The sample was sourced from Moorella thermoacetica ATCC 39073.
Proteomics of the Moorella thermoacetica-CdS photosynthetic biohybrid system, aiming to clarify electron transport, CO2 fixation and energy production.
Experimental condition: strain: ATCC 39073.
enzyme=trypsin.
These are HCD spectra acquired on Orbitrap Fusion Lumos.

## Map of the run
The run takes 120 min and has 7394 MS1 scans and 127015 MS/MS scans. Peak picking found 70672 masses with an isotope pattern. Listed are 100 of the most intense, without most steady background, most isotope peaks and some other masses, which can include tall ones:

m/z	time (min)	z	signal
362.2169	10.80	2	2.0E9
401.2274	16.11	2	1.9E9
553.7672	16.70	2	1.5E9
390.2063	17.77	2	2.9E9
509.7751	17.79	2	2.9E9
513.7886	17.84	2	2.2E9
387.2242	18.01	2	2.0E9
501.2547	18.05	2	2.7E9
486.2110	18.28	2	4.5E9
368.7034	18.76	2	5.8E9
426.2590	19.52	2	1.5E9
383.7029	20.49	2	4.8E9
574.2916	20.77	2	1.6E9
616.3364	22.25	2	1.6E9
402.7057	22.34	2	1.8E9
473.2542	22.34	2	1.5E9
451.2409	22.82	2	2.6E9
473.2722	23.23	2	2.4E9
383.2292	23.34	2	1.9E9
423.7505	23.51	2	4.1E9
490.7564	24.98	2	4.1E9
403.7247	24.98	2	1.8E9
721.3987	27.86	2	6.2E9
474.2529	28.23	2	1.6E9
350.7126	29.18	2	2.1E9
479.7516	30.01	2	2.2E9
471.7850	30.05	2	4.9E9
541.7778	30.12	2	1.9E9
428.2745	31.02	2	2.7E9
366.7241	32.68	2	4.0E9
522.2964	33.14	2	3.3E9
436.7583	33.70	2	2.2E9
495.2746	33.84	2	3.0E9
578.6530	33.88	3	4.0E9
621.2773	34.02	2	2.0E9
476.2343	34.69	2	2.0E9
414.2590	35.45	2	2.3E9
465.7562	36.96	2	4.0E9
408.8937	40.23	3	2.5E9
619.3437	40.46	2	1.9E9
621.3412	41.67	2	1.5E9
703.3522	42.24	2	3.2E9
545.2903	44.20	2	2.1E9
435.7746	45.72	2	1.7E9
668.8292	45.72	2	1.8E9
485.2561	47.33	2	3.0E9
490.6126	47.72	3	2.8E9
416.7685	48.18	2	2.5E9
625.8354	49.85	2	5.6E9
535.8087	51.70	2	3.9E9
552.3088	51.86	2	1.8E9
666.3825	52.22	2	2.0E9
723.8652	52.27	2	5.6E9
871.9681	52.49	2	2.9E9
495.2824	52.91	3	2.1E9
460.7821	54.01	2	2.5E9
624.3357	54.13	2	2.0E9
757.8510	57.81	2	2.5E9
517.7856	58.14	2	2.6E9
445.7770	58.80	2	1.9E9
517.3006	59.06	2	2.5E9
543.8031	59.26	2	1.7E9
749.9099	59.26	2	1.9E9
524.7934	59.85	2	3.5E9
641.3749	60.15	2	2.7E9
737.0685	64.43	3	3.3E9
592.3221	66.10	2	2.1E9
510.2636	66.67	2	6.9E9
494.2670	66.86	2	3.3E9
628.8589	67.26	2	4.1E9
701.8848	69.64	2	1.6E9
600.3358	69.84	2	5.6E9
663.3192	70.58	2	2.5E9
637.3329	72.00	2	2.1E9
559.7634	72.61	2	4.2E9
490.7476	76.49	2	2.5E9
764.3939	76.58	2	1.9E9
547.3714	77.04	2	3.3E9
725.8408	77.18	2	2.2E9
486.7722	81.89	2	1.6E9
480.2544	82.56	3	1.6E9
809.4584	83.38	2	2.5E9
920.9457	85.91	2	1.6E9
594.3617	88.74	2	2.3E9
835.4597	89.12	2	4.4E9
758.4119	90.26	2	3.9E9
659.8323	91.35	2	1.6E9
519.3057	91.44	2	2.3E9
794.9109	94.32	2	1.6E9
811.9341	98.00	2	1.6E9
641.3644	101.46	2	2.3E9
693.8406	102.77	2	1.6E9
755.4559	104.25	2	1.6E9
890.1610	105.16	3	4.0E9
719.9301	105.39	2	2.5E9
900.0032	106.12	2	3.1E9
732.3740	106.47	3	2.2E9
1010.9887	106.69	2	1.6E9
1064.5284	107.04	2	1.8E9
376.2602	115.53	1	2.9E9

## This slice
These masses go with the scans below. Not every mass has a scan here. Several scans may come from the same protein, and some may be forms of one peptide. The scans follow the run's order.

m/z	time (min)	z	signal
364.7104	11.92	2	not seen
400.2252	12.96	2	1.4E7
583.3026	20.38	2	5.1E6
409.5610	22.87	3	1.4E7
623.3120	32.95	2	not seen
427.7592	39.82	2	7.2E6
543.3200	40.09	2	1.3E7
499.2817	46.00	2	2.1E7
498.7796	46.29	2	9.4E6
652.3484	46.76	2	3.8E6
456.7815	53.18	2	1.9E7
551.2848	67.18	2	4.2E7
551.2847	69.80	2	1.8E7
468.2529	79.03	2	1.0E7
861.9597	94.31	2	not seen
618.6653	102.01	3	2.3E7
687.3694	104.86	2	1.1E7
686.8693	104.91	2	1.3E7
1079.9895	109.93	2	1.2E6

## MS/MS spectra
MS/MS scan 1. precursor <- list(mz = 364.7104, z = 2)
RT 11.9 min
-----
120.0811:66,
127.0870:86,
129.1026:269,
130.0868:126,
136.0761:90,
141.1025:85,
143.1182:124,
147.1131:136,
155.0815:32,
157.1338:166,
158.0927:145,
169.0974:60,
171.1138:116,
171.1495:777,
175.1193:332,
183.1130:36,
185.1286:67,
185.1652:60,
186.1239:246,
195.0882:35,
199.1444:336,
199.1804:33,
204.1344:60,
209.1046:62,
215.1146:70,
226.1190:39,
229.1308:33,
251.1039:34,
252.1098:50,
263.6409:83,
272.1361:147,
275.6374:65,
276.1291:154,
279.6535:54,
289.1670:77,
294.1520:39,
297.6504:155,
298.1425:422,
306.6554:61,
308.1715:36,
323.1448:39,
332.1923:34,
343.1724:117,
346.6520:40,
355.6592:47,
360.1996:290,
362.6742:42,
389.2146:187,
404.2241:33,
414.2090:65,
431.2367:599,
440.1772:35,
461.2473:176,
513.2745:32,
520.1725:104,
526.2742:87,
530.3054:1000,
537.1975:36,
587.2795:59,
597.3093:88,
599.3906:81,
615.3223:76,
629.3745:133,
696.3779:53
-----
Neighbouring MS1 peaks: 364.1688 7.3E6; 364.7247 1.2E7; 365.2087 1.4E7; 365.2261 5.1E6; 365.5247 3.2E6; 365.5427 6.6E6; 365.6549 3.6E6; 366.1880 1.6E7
Best candidate: IGPGATGR
Assignment confidence: 0.75
Other possibilities: none in contention
What each peak is: a2+ (143.12), y1-NH3+ (158.09), b2+ (171.11), y1+ (175.12), y2-NH3+ (215.11), y6++ (279.65), y4+ (404.22), y5+ (461.25), y7-H2O+ (597.31), y7+ (615.32)

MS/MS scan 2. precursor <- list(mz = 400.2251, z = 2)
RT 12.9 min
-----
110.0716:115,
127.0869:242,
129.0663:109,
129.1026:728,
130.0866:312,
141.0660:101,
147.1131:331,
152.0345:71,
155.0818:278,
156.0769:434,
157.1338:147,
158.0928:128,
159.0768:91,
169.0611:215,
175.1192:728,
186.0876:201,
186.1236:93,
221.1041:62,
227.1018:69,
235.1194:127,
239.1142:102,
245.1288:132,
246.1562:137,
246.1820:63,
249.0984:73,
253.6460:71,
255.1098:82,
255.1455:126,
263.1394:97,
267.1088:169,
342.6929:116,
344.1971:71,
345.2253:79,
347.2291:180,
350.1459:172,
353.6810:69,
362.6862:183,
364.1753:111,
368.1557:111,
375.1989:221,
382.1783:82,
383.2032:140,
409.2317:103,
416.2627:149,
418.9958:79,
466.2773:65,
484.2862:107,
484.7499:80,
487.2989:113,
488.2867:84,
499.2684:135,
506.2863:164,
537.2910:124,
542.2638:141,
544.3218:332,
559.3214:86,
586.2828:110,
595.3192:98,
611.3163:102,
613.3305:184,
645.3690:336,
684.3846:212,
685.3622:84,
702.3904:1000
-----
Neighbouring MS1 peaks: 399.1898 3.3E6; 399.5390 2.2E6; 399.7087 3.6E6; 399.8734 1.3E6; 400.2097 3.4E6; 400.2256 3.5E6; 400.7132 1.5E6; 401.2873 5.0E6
Best candidate: PGTGAAGLR
Assignment confidence: 0.99
Other possibilities: none in contention
What each peak is: a2+ (127.09), b2+ (155.08), y1-NH3+ (158.09), y1+ (175.12), y8-H2O++ (342.69), y3+ (345.23), y4+ (416.26), y5+ (487.30), y6+ (544.32), y7+ (645.37), y8-H2O+ (684.38), y8-NH3+ (685.36), y8+ (702.39)

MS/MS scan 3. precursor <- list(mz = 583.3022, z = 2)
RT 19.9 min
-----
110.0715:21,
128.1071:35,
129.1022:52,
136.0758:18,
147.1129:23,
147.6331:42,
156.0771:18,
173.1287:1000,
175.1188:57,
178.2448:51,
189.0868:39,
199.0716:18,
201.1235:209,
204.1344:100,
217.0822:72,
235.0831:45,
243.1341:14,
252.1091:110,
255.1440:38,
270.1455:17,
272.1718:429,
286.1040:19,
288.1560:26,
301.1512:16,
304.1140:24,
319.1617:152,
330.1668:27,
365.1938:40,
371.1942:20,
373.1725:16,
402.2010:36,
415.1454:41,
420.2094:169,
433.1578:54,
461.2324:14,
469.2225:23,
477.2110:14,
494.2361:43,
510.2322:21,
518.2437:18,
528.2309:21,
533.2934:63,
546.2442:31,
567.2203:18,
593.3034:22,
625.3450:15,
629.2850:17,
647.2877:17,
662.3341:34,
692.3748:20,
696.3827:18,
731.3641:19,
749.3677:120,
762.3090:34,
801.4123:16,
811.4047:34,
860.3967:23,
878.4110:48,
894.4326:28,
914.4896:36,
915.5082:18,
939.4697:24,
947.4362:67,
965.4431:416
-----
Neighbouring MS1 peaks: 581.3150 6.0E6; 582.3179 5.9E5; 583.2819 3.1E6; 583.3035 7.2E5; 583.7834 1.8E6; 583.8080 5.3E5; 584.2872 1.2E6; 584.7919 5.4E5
Best candidate: NHLEVVSDPR
Assignment confidence: 0.99
Other possibilities: none in contention
What each peak is: H immonium (110.07), y1+ (175.12), b2-NH3+ (235.08), b2+ (252.11), y2-NH3+ (255.14), y2+ (272.17), b3+ (365.19), b4-NH3+ (477.21), b4+ (494.24), b5+ (593.30), b6+ (692.37), y7+ (801.41), b8+ (894.43), y8+ (914.49)
Another precursor seems to contribute: TVSESEITDGK, 2+, precursor 583.28. Ions: y1+ (147.11), b2+ (201.12), y2+ (204.13), b3+ (288.16), y3+ (319.16), y4+ (420.21), y5+ (533.29), y6+ (662.33), y7+ (749.37), y8+ (878.41), y9+ (965.44)

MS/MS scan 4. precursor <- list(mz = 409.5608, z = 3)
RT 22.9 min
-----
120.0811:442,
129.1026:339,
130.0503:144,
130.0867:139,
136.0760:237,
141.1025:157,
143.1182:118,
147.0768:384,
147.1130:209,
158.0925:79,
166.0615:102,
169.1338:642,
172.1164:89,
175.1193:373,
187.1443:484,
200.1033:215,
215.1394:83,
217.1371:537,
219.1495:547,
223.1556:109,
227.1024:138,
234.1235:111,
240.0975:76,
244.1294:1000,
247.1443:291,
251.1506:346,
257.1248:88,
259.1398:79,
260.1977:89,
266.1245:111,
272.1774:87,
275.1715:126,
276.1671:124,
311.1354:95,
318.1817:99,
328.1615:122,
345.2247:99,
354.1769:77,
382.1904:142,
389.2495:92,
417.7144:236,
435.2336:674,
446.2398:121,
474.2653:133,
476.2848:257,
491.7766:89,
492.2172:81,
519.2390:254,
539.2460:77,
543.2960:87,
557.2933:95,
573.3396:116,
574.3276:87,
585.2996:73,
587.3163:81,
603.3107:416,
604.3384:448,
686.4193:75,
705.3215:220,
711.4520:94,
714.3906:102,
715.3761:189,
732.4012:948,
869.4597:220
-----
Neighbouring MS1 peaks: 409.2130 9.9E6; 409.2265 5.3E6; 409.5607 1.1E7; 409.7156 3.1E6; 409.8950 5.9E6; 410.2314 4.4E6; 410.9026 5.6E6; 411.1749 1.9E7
Best candidate: LMLHQQSITR
Assignment confidence: 0.99
Other possibilities: none in contention
What each peak is: y1-NH3+ (158.09), y1+ (175.12), a2+ (217.14), y2-NH3+ (259.14), y2+ (276.17), MLH internal (382.19), y3+ (389.25), y7++ (435.23), y4+ (476.28), y8++ (491.78), y9++ (557.29), y5-NH3+ (587.32), y5+ (604.34), y6-H2O+ (714.39), y6-NH3+ (715.38), y6+ (732.40), y7+ (869.46)

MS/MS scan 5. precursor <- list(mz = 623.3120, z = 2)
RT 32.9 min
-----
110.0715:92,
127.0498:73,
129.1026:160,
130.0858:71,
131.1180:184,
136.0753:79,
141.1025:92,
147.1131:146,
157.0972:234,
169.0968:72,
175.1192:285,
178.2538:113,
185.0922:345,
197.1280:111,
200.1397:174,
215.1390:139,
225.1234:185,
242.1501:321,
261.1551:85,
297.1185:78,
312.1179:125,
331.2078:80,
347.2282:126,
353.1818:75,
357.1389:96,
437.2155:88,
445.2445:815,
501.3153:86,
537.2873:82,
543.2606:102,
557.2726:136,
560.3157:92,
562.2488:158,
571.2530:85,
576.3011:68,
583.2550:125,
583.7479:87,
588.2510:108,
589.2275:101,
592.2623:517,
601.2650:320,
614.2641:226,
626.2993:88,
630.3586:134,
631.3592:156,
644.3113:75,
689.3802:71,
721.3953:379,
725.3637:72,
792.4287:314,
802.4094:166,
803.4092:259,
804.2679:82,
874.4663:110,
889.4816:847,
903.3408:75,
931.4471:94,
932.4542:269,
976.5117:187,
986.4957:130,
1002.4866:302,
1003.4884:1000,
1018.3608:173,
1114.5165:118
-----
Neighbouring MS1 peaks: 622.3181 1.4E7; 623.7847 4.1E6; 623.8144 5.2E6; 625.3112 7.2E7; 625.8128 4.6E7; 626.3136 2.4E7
Best candidate: GDPSPAGSMVTVK
Assignment confidence: 0.99
Other possibilities: none in contention
What each peak is: y1-H2O+ (129.10), y1-NH3+ (130.09), y1+ (147.11), y3+ (347.23), PSPA internal (353.18), b4+ (357.14), y9++ (445.24), y11++ (537.29), PAGSMV internal (543.26), y5-NH3+ (560.32), y7+ (721.40), y8+ (792.43), y9+ (889.48), y10+ (976.51)
Another precursor seems to contribute: IQAEGDEAVGVR, 2+, precursor 622.32. Ions: y1+ (175.12), b2+ (242.15), y3+ (331.21), y5+ (501.32), y6+ (630.36), y8+ (802.41), y9+ (931.45), y10+ (1002.49)

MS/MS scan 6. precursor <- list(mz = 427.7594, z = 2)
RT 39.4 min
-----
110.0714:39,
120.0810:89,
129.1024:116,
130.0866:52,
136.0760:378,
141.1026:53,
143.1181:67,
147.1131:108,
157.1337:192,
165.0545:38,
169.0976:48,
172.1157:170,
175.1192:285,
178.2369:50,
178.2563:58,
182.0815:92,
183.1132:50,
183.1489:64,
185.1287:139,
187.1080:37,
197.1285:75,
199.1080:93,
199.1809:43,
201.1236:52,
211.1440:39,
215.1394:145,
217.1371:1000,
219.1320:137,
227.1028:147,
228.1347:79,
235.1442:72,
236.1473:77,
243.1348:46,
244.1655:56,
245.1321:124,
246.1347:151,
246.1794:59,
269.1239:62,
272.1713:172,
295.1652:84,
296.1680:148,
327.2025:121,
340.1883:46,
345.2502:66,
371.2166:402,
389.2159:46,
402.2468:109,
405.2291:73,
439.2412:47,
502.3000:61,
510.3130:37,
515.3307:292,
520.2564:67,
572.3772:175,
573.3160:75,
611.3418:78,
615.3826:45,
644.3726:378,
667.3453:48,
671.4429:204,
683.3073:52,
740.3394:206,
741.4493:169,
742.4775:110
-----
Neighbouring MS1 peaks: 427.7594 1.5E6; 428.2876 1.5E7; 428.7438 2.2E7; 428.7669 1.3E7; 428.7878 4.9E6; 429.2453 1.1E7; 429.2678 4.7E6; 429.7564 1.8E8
Best candidate: LPEIINR
Assignment confidence: 0.95
Other possibilities: none in contention
What each peak is: y1+ (175.12), a2+ (183.15), b2+ (211.14), b3+ (340.19), y6++ (371.22), y3+ (402.25), y4+ (515.33), y5+ (644.37)
Another precursor seems to contribute: GRPQVEILVDR, 3+, precursor 427.91. Ions: y3+ (389.22), b4+ (439.24), y4+ (502.30), y5+ (615.38)

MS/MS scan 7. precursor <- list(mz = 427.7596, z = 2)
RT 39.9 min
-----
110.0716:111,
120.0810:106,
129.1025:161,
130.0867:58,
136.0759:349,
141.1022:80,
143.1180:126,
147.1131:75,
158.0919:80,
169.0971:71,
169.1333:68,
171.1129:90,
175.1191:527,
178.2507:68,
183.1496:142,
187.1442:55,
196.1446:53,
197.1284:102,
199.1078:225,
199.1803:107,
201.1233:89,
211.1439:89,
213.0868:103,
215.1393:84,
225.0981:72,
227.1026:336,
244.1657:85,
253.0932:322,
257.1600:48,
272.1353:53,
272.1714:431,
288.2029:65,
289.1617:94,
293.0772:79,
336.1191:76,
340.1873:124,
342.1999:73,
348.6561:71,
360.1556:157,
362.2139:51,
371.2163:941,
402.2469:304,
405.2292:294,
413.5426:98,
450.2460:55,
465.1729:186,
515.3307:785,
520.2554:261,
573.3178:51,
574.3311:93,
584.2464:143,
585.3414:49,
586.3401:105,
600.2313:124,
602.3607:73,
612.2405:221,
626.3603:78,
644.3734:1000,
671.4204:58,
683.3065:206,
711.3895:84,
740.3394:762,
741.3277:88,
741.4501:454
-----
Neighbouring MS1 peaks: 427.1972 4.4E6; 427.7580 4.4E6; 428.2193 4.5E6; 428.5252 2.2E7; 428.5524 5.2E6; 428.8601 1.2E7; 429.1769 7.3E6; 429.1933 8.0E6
Same precursor as scan 6 and at about the same time. The peaks in common include scan 6's b2+, b3+, y1+, y3+, y4+, y5+ and y6++.
Best candidate: LPEIINR
Assignment confidence: 0.99
Other possibilities: none in contention
What each peak is: y1-NH3+ (158.09), y1+ (175.12), a2+ (183.15), b2+ (211.14), y2-NH3+ (272.14), y2+ (289.16), b3+ (340.19), y6-H2O++ (362.21), y6++ (371.22), y3+ (402.25), y4+ (515.33), y5-H2O+ (626.36), y5+ (644.37)

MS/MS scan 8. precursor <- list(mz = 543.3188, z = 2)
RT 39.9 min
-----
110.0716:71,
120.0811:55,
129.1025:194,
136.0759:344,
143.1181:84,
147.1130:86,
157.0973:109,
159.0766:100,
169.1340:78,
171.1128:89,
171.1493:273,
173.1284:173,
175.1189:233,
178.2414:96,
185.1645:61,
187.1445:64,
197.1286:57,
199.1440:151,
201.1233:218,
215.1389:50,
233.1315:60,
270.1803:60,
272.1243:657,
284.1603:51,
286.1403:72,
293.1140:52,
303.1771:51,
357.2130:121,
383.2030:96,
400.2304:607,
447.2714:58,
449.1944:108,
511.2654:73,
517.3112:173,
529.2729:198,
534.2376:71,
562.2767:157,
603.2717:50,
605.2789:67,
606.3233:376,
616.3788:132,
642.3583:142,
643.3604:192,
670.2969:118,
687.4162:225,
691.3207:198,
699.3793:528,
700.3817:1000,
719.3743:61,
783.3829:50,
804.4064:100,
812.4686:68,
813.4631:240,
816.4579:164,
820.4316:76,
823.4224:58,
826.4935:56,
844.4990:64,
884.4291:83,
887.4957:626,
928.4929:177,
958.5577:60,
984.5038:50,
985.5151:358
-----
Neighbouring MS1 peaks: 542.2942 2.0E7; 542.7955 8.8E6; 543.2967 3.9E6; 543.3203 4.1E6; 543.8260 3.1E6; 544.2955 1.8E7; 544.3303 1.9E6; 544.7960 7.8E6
Best candidate: VVAEAVSLAAR
Assignment confidence: 0.99
Other possibilities: none in contention
What each peak is: a2+ (171.15), y1+ (175.12), b2+ (199.14), b3+ (270.18), y5+ (517.31), y6+ (616.38), y7+ (687.42), y8+ (816.46), y9+ (887.50)
Another precursor seems to contribute: VGDLGLEPGAR, 2+, precursor 542.29. Ions: b2+ (157.10), b3+ (272.12), y3+ (303.18), y4+ (400.23), y5+ (529.27), y6+ (642.36), y7+ (699.38), y8+ (812.47)

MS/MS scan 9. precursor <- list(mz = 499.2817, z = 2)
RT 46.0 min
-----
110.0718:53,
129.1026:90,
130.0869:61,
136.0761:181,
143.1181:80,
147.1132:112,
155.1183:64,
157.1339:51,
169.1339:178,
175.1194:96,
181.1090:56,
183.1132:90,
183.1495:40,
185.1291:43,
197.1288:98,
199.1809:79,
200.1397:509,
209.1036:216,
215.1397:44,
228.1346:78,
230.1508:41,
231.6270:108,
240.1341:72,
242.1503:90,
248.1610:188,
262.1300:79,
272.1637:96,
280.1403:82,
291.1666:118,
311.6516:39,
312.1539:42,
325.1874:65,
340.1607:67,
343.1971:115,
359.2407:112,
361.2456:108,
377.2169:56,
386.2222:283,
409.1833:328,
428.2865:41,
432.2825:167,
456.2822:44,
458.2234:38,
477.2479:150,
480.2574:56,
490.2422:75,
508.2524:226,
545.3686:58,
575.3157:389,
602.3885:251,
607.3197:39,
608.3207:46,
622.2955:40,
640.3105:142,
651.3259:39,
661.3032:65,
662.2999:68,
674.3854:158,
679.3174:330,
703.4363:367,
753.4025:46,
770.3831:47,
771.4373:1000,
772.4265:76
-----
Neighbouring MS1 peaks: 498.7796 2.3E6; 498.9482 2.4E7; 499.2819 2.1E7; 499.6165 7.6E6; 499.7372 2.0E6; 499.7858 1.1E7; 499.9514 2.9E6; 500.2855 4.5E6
Best candidate: LLYAYPTR as its M+1 isotope
Assignment confidence: 0.45
Other possibilities: none in contention
What each peak is: Y immonium (136.08), y1+ (175.12), a2+ (199.18), y5+ (607.32), y5+ isotope (608.32), y6+ (770.38)

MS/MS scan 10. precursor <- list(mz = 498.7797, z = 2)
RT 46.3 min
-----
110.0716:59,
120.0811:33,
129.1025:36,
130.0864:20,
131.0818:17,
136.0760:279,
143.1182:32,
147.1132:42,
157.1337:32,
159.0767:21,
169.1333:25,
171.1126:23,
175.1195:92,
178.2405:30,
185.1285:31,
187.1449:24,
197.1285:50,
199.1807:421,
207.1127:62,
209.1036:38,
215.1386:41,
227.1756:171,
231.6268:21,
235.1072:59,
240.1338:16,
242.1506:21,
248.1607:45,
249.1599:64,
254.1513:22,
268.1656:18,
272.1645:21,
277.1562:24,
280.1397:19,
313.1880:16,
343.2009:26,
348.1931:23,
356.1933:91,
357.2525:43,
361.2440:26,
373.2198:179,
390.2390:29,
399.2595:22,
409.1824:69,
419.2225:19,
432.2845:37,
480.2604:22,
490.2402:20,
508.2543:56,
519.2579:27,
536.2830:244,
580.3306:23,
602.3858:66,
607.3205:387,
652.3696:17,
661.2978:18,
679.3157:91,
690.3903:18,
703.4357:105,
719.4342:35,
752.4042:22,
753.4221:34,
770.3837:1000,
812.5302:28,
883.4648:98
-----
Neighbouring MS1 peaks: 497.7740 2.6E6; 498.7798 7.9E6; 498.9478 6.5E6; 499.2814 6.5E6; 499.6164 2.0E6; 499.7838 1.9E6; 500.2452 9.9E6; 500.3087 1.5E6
Best candidate: LLYAYPTR
Assignment confidence: 0.99
Other possibilities: none in contention
What each peak is: Y immonium (136.08), y1+ (175.12), a2+ (199.18), YA-CO internal (207.11), b2+ (227.18), YA internal (235.11), LY-CO internal (249.16), LY internal (277.16), LYA internal (348.19), y3-NH3+ (356.19), y3+ (373.22), b3+ (390.24), y4-NH3+ (519.26), y4+ (536.28), y5+ (607.32), y6+ (770.38), y7+ (883.46)
Another precursor seems to contribute: HAAEVNGLTGIALTK, 3+, precursor 498.95. Ions: y1+ (147.11), b2+ (209.10), y2+ (248.16), b3+ (280.14), y3+ (361.24), b4+ (409.18), y4+ (432.28), b5+ (508.25), y6+ (602.39), b7+ (679.32), y7+ (703.44)

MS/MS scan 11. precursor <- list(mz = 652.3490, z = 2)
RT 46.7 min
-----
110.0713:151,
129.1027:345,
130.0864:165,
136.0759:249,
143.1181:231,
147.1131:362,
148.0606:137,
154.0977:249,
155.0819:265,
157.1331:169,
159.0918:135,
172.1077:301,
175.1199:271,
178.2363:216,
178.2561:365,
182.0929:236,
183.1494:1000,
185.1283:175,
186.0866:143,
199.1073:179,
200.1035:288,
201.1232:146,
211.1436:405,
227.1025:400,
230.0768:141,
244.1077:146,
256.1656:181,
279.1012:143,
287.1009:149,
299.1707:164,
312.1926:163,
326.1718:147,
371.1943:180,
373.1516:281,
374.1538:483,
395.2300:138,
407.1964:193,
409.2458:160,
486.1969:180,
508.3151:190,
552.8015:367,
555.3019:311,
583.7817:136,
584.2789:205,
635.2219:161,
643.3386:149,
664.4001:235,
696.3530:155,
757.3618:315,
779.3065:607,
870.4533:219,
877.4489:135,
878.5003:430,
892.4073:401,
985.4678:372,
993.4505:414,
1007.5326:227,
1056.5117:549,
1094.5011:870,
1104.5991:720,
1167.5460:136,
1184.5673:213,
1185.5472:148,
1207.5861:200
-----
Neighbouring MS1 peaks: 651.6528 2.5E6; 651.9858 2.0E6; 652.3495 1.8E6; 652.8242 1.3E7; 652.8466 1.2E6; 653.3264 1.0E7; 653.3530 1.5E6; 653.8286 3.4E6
Best candidate: QAPEVDGVVYVK
Assignment confidence: 0.99
Other possibilities: none in contention
What each peak is: y1-H2O+ (129.10), y1-NH3+ (130.09), Y immonium (136.08), y1+ (147.11), a2+ (172.11), b2-H2O+ (182.09), b2+ (200.10), GVV internal (256.17), PEV internal (326.17), VDGV internal (371.19), y3+ (409.25), y4+ (508.32), y10++ (552.80), p-H2O++ (643.34), y6+ (664.40), b9-H2O+ (877.45), y8+ (878.50), y10+ (1104.60)
Another precursor seems to contribute: DGGGQAIAVQADISDHTAAR, 3+, precursor 651.65. Ions: y1+ (175.12), b3+ (230.08), b4+ (287.10), b6+ (486.20), y5+ (555.30), y7+ (757.36), y9+ (985.47), y10+ (1056.51), y11+ (1184.57)

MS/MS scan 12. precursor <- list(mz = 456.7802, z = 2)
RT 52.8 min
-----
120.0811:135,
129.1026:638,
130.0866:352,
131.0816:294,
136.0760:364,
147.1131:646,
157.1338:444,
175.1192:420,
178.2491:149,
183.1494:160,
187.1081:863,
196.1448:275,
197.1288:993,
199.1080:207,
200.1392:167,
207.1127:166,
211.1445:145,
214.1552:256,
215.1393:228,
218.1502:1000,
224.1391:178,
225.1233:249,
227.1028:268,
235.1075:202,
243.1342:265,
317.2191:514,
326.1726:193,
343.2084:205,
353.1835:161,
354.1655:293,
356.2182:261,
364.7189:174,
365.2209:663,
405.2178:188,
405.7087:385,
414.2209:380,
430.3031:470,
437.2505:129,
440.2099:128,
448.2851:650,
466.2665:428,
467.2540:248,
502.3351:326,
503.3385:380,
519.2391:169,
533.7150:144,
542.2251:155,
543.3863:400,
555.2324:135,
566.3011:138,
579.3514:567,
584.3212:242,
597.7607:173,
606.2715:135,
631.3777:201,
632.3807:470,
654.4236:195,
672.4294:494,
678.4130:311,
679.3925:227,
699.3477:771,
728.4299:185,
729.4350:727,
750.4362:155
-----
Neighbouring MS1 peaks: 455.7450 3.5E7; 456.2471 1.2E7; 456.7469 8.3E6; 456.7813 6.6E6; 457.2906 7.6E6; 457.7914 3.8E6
Best candidate: AIPEITIR
Assignment confidence: 0.75
Other possibilities: none in contention
What each peak is: a2+ (157.13), y1+ (175.12), y6++ (364.72), y4+ (502.34), y5+ (631.38), y6+ (728.43)
Another precursor seems to contribute: QLELLVAK, 2+, precursor 457.29. Ions: y1+ (147.11), y2+ (218.15), y3+ (317.22), y4+ (430.30), y5+ (543.39), y6+ (672.43)

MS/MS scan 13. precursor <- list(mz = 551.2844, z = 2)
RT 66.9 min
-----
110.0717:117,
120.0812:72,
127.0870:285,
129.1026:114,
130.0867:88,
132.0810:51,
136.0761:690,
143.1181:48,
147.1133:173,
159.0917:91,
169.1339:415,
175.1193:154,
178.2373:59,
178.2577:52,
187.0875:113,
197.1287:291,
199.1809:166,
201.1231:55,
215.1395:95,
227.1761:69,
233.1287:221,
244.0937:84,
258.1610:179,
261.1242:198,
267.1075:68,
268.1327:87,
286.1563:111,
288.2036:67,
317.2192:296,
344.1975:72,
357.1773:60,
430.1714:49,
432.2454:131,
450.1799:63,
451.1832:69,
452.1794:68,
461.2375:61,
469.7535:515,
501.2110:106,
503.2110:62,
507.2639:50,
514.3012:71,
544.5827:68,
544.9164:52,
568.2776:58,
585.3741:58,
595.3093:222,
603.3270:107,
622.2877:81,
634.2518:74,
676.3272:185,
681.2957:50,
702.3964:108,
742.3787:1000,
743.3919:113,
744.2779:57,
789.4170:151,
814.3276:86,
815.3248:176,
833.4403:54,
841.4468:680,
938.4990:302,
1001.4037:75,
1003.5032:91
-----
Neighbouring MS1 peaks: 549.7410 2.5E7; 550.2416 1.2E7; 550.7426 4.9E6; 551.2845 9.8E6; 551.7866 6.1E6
Best candidate: YPFVYDLGK
Assignment confidence: 0.98
Other possibilities: none in contention
What each peak is: F immonium (120.08), y1-H2O+ (129.10), y1-NH3+ (130.09), Y immonium (136.08), y1+ (147.11), a2+ (233.13), b2+ (261.12), y3+ (317.22), PFV internal (344.20), y4+ (432.25), y8-NH3++ (461.24), y8++ (469.75), b4+ (507.26), y5+ (595.31), PFVYD internal (622.29), y7+ (841.45), y8+ (938.50)

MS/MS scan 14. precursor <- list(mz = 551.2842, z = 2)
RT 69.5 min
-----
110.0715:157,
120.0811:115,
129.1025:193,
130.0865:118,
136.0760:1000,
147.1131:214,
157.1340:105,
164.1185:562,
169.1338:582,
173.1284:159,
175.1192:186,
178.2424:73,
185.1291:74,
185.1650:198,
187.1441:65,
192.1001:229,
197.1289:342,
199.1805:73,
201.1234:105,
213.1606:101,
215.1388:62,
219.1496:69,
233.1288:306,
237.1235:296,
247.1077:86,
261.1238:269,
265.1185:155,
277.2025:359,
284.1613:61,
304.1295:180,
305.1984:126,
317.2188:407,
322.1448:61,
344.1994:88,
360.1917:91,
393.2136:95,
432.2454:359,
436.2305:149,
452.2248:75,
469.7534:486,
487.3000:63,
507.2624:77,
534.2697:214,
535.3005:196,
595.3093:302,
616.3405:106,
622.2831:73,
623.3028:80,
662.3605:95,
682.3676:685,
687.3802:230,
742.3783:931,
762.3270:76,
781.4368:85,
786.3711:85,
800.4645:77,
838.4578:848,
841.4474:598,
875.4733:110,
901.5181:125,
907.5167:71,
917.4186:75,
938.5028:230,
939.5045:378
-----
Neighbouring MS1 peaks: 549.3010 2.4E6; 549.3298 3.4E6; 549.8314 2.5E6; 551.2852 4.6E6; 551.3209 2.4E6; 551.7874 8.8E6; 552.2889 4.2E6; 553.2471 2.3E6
Same precursor as scan 13, but 3 min later. Recurring here: scan 13's b4+, y1+, y3+, y4+, y5+, y7+, y8+ and y8++.
Best candidate: YPFVYDLGK
Assignment confidence: 0.90
Other possibilities: YPVFYDLGK (prob. 0.10)
Two adjacent residues could be the other way round.
What each peak is for the first candidate: F immonium (120.08), y1-H2O+ (129.10), y1-NH3+ (130.09), Y immonium (136.08), y1+ (147.11), a2+ (233.13), b2+ (261.12), y3+ (317.22), PFV internal (344.20), y4+ (432.25), y8++ (469.75), b4+ (507.26), y5+ (595.31), y7+ (841.45), y8+ (938.50)
Another precursor seems to contribute: YTGVFVFNR, 2+, precursor 551.79. Ions: y1+ (175.12), b2+ (265.12), y3+ (436.23), y4+ (535.30), y5+ (682.37), y6+ (781.44), y7+ (838.46), y8+ (939.50)

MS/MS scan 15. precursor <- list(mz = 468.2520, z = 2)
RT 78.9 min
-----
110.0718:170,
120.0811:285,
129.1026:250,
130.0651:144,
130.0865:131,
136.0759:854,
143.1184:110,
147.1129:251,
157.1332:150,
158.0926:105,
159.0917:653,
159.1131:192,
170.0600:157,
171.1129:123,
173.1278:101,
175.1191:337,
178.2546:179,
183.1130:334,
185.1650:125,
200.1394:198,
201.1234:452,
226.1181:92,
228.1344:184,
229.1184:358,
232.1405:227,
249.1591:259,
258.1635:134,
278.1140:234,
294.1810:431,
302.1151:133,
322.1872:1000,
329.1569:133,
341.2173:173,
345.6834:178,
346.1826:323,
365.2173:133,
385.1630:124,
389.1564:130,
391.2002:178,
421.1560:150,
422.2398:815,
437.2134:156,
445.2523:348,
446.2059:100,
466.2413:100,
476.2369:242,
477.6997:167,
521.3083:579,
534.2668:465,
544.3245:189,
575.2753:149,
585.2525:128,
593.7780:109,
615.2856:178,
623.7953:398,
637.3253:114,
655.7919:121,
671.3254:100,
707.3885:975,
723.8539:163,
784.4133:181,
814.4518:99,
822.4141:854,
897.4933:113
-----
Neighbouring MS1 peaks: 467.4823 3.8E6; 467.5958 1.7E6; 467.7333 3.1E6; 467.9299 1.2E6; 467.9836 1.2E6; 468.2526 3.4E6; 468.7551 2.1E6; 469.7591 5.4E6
Best candidate: LDWVGAFK
Assignment confidence: 0.99
Other possibilities: none in contention
What each peak is: F immonium (120.08), y1-H2O+ (129.10), y1-NH3+ (130.09), y1+ (147.11), W immonium (159.09), a2+ (201.12), VGA internal (228.13), b2+ (229.12), y2+ (294.18), y6-NH3++ (345.68), y3+ (365.22), y4+ (422.24), y5+ (521.31), y6+ (707.39), y7+ (822.41)

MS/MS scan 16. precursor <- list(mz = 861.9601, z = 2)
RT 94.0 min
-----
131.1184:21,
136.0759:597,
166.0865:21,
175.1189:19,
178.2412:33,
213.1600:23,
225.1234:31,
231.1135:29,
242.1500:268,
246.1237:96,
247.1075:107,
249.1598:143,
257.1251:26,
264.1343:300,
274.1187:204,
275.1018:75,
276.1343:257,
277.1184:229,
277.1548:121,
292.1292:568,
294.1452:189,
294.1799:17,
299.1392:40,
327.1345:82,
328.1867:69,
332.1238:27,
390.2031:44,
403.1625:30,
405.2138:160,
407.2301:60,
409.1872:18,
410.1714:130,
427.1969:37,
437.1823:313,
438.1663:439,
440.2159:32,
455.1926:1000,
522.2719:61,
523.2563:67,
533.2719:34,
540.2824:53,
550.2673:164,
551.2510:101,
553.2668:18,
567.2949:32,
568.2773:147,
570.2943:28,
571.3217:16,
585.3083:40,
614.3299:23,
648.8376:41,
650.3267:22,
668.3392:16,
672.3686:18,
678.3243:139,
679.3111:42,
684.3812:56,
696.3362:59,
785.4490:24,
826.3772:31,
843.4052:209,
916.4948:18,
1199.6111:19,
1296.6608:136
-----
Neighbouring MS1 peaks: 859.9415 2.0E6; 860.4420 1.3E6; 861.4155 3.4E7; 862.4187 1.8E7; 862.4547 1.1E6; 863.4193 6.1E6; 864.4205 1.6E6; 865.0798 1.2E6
Best candidate: VLDVPGPEMITGELPR
Assignment confidence: 0.90
Other possibilities: none in contention
What each peak is: y1+ (175.12), b2+ (213.16), b3+ (328.19), y5+ (571.32), y12++ (648.84), y6+ (672.37), y7+ (785.45), y8+ (916.49), y11+ (1199.61), y12+ (1296.66)

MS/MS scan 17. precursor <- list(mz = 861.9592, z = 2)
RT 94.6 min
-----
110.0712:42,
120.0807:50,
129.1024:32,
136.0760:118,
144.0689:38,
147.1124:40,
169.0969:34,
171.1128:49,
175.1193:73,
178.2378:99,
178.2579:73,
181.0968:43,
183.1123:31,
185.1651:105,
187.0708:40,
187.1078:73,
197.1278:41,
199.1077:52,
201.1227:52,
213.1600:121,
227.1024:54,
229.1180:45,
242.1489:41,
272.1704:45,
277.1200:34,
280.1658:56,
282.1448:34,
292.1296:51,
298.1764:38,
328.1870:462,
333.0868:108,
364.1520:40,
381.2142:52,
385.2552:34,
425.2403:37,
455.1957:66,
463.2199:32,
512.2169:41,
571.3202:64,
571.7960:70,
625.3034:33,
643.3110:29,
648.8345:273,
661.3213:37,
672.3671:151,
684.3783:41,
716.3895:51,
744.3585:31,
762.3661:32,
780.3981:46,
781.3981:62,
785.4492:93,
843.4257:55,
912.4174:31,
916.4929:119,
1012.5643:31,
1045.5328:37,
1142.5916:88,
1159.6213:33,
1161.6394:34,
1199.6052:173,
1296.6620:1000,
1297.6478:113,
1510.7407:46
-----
The same precursor as scan 16. Shared peaks include that scan's y1+, y5+, y6+, y7+, y8+, y11+, y12+ and y12++.
Best candidate: VLDVPGPEMITGELPR
Assignment confidence: 0.99
Other possibilities: none in contention
What each peak is: y1+ (175.12), a2+ (185.17), GE internal (187.07), VP internal (197.13), PE-CO internal (199.11), LD-CO internal (201.12), b2+ (213.16), PE internal (227.10), LD internal (229.12), y2+ (272.17), b3+ (328.19), y3+ (385.26), LDVP internal (425.24), PGPEM internal (512.22), y5+ (571.32), y10++ (571.80), PGPEMI internal (625.30), y12++ (648.83), y6+ (672.37), y7+ (785.45), y8+ (916.49), y9+ (1045.53), y10+ (1142.59), y11+ (1199.61), y12+ (1296.66)

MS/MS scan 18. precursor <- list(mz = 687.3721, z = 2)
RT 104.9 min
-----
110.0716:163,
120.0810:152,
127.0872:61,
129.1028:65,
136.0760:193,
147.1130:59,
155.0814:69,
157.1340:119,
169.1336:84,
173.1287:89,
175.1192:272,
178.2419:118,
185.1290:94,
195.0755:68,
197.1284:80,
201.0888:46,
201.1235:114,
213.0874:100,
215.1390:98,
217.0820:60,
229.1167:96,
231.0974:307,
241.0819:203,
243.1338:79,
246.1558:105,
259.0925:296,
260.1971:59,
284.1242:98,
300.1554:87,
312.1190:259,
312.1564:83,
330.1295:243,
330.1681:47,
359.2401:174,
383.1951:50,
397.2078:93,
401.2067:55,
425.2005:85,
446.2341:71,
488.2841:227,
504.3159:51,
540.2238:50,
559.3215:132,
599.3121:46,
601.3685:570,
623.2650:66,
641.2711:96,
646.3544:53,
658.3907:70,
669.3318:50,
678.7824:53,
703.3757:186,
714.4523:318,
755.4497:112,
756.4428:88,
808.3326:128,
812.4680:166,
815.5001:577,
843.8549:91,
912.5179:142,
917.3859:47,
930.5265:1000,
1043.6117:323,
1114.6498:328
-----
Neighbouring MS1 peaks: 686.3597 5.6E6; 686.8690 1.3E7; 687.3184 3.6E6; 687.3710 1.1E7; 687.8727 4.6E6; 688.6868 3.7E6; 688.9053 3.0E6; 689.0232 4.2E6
Best candidate: EEALDTILELAR as its M+1 isotope
Assignment confidence: 0.99
Other possibilities: none in contention
What each peak is: AL-CO internal (157.13), y1+ (175.12), AL internal (185.13), TI-H2O internal (197.13), EA internal (201.09), LD-CO internal (201.12), TI internal (215.14), DT internal (217.08), LD internal (229.12), a2+ (231.10), b2-H2O+ (241.08), LE internal (243.13), y2+ (246.16), b2+ (259.09), ALD internal (300.16), b3-H2O+ (312.12), LDT-H2O internal (312.16), b3+ (330.13), LDT internal (330.17), y3+ (359.24), ALDT internal (401.21), b4-H2O+ (425.20), y4+ (488.28), y5+ (601.37), y6+ (714.45), y7+ (815.50), y8-H2O+ (912.52), y8+ (930.53), y9+ (1043.61), y10+ (1114.65)

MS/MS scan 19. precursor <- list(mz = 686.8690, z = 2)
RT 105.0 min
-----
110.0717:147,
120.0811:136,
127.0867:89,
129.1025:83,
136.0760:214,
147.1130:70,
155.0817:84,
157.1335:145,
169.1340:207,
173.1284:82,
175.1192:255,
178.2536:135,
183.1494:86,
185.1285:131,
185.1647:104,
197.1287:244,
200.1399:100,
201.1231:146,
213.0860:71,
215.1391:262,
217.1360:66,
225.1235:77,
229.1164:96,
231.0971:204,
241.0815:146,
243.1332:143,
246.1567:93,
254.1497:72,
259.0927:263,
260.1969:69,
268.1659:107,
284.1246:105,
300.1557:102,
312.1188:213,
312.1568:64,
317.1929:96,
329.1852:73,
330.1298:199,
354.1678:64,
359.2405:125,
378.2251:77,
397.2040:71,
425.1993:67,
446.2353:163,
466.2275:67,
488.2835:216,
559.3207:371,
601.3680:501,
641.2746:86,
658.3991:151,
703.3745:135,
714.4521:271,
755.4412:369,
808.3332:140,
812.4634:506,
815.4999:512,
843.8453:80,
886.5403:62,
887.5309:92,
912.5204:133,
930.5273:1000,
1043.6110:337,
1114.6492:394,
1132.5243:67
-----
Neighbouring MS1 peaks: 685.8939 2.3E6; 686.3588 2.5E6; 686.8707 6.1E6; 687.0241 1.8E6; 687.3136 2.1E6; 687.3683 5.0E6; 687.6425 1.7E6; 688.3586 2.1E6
Best candidate: EEALDTILELAR
Assignment confidence: 0.99
Other possibilities: none in contention
What each peak is: AL-CO internal (157.13), y1+ (175.12), AL internal (185.13), TI-H2O internal (197.13), LD-CO internal (201.12), TI internal (215.14), LE-H2O internal (225.12), LD internal (229.12), a2+ (231.10), b2-H2O+ (241.08), LE internal (243.13), y2+ (246.16), b2+ (259.09), ALD internal (300.16), b3-H2O+ (312.12), b3+ (330.13), y3+ (359.24), b4-H2O+ (425.20), y4+ (488.28), y5+ (601.37), b6-H2O+ (641.27), y6+ (714.45), y7+ (815.50), y8-H2O+ (912.52), y8+ (930.53), y9+ (1043.61), y10+ (1114.65)

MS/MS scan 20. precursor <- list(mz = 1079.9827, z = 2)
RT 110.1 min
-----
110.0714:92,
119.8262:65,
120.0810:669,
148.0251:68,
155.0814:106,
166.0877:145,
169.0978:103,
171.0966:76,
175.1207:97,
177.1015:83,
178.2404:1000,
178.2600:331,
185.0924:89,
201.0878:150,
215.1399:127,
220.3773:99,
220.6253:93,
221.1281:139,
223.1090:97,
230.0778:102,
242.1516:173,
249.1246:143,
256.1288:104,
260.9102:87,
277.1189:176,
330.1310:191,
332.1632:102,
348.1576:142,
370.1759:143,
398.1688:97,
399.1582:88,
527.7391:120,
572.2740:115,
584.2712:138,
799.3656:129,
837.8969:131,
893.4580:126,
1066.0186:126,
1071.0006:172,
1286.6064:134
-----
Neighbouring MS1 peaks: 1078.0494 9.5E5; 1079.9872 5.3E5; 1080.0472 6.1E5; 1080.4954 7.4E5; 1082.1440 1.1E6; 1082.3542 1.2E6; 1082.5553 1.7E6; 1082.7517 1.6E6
Best candidate: unidentified

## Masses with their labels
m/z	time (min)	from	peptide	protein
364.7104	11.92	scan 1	IGPGATGR (uncertain)	rimO, if the peptide is right
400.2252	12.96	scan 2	PGTGAAGLR	rimO
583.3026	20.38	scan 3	NHLEVVSDPR	rimO
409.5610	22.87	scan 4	LMLHQQSITR	rimO
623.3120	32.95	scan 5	GDPSPAGSMVTVK	rimO
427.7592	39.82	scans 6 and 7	LPEIINR	rimO
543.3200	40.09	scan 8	VVAEAVSLAAR	rimO
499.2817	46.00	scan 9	LLYAYPTR as its M+1 isotope (only a guess)	rimO, if the peptide is right
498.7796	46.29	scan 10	LLYAYPTR	rimO
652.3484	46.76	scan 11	QAPEVDGVVYVK	rimO
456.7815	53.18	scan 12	AIPEITIR (uncertain)	rimO, if the peptide is right
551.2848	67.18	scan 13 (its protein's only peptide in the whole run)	YPFVYDLGK	mqnA (rests on one peptide)
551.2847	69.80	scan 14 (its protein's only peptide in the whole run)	YPFVYDLGK	mqnA (rests on one peptide)
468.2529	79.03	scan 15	LDWVGAFK	rimO
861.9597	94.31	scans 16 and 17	VLDVPGPEMITGELPR	rimO
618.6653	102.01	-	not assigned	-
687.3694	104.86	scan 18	EEALDTILELAR as its M+1 isotope	rimO
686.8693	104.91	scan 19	EEALDTILELAR	rimO
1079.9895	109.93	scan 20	not assigned	-

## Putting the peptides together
- Scans 2, 3, 4, 5, 6, 7, 8, 10, 11, 15, 16, 17, 18 and 19: 11 peptides of Ribosomal protein uS12 methylthiotransferase RimO (rimO, Q2RJK1). These scans cover residues 28-37, 55-66, 106-112, 119-134, 175-185, 228-235, 272-280, 322-329, 357-366 and 392-416 of its 432 residues. Scans 1, 9 and 12 may belong here too.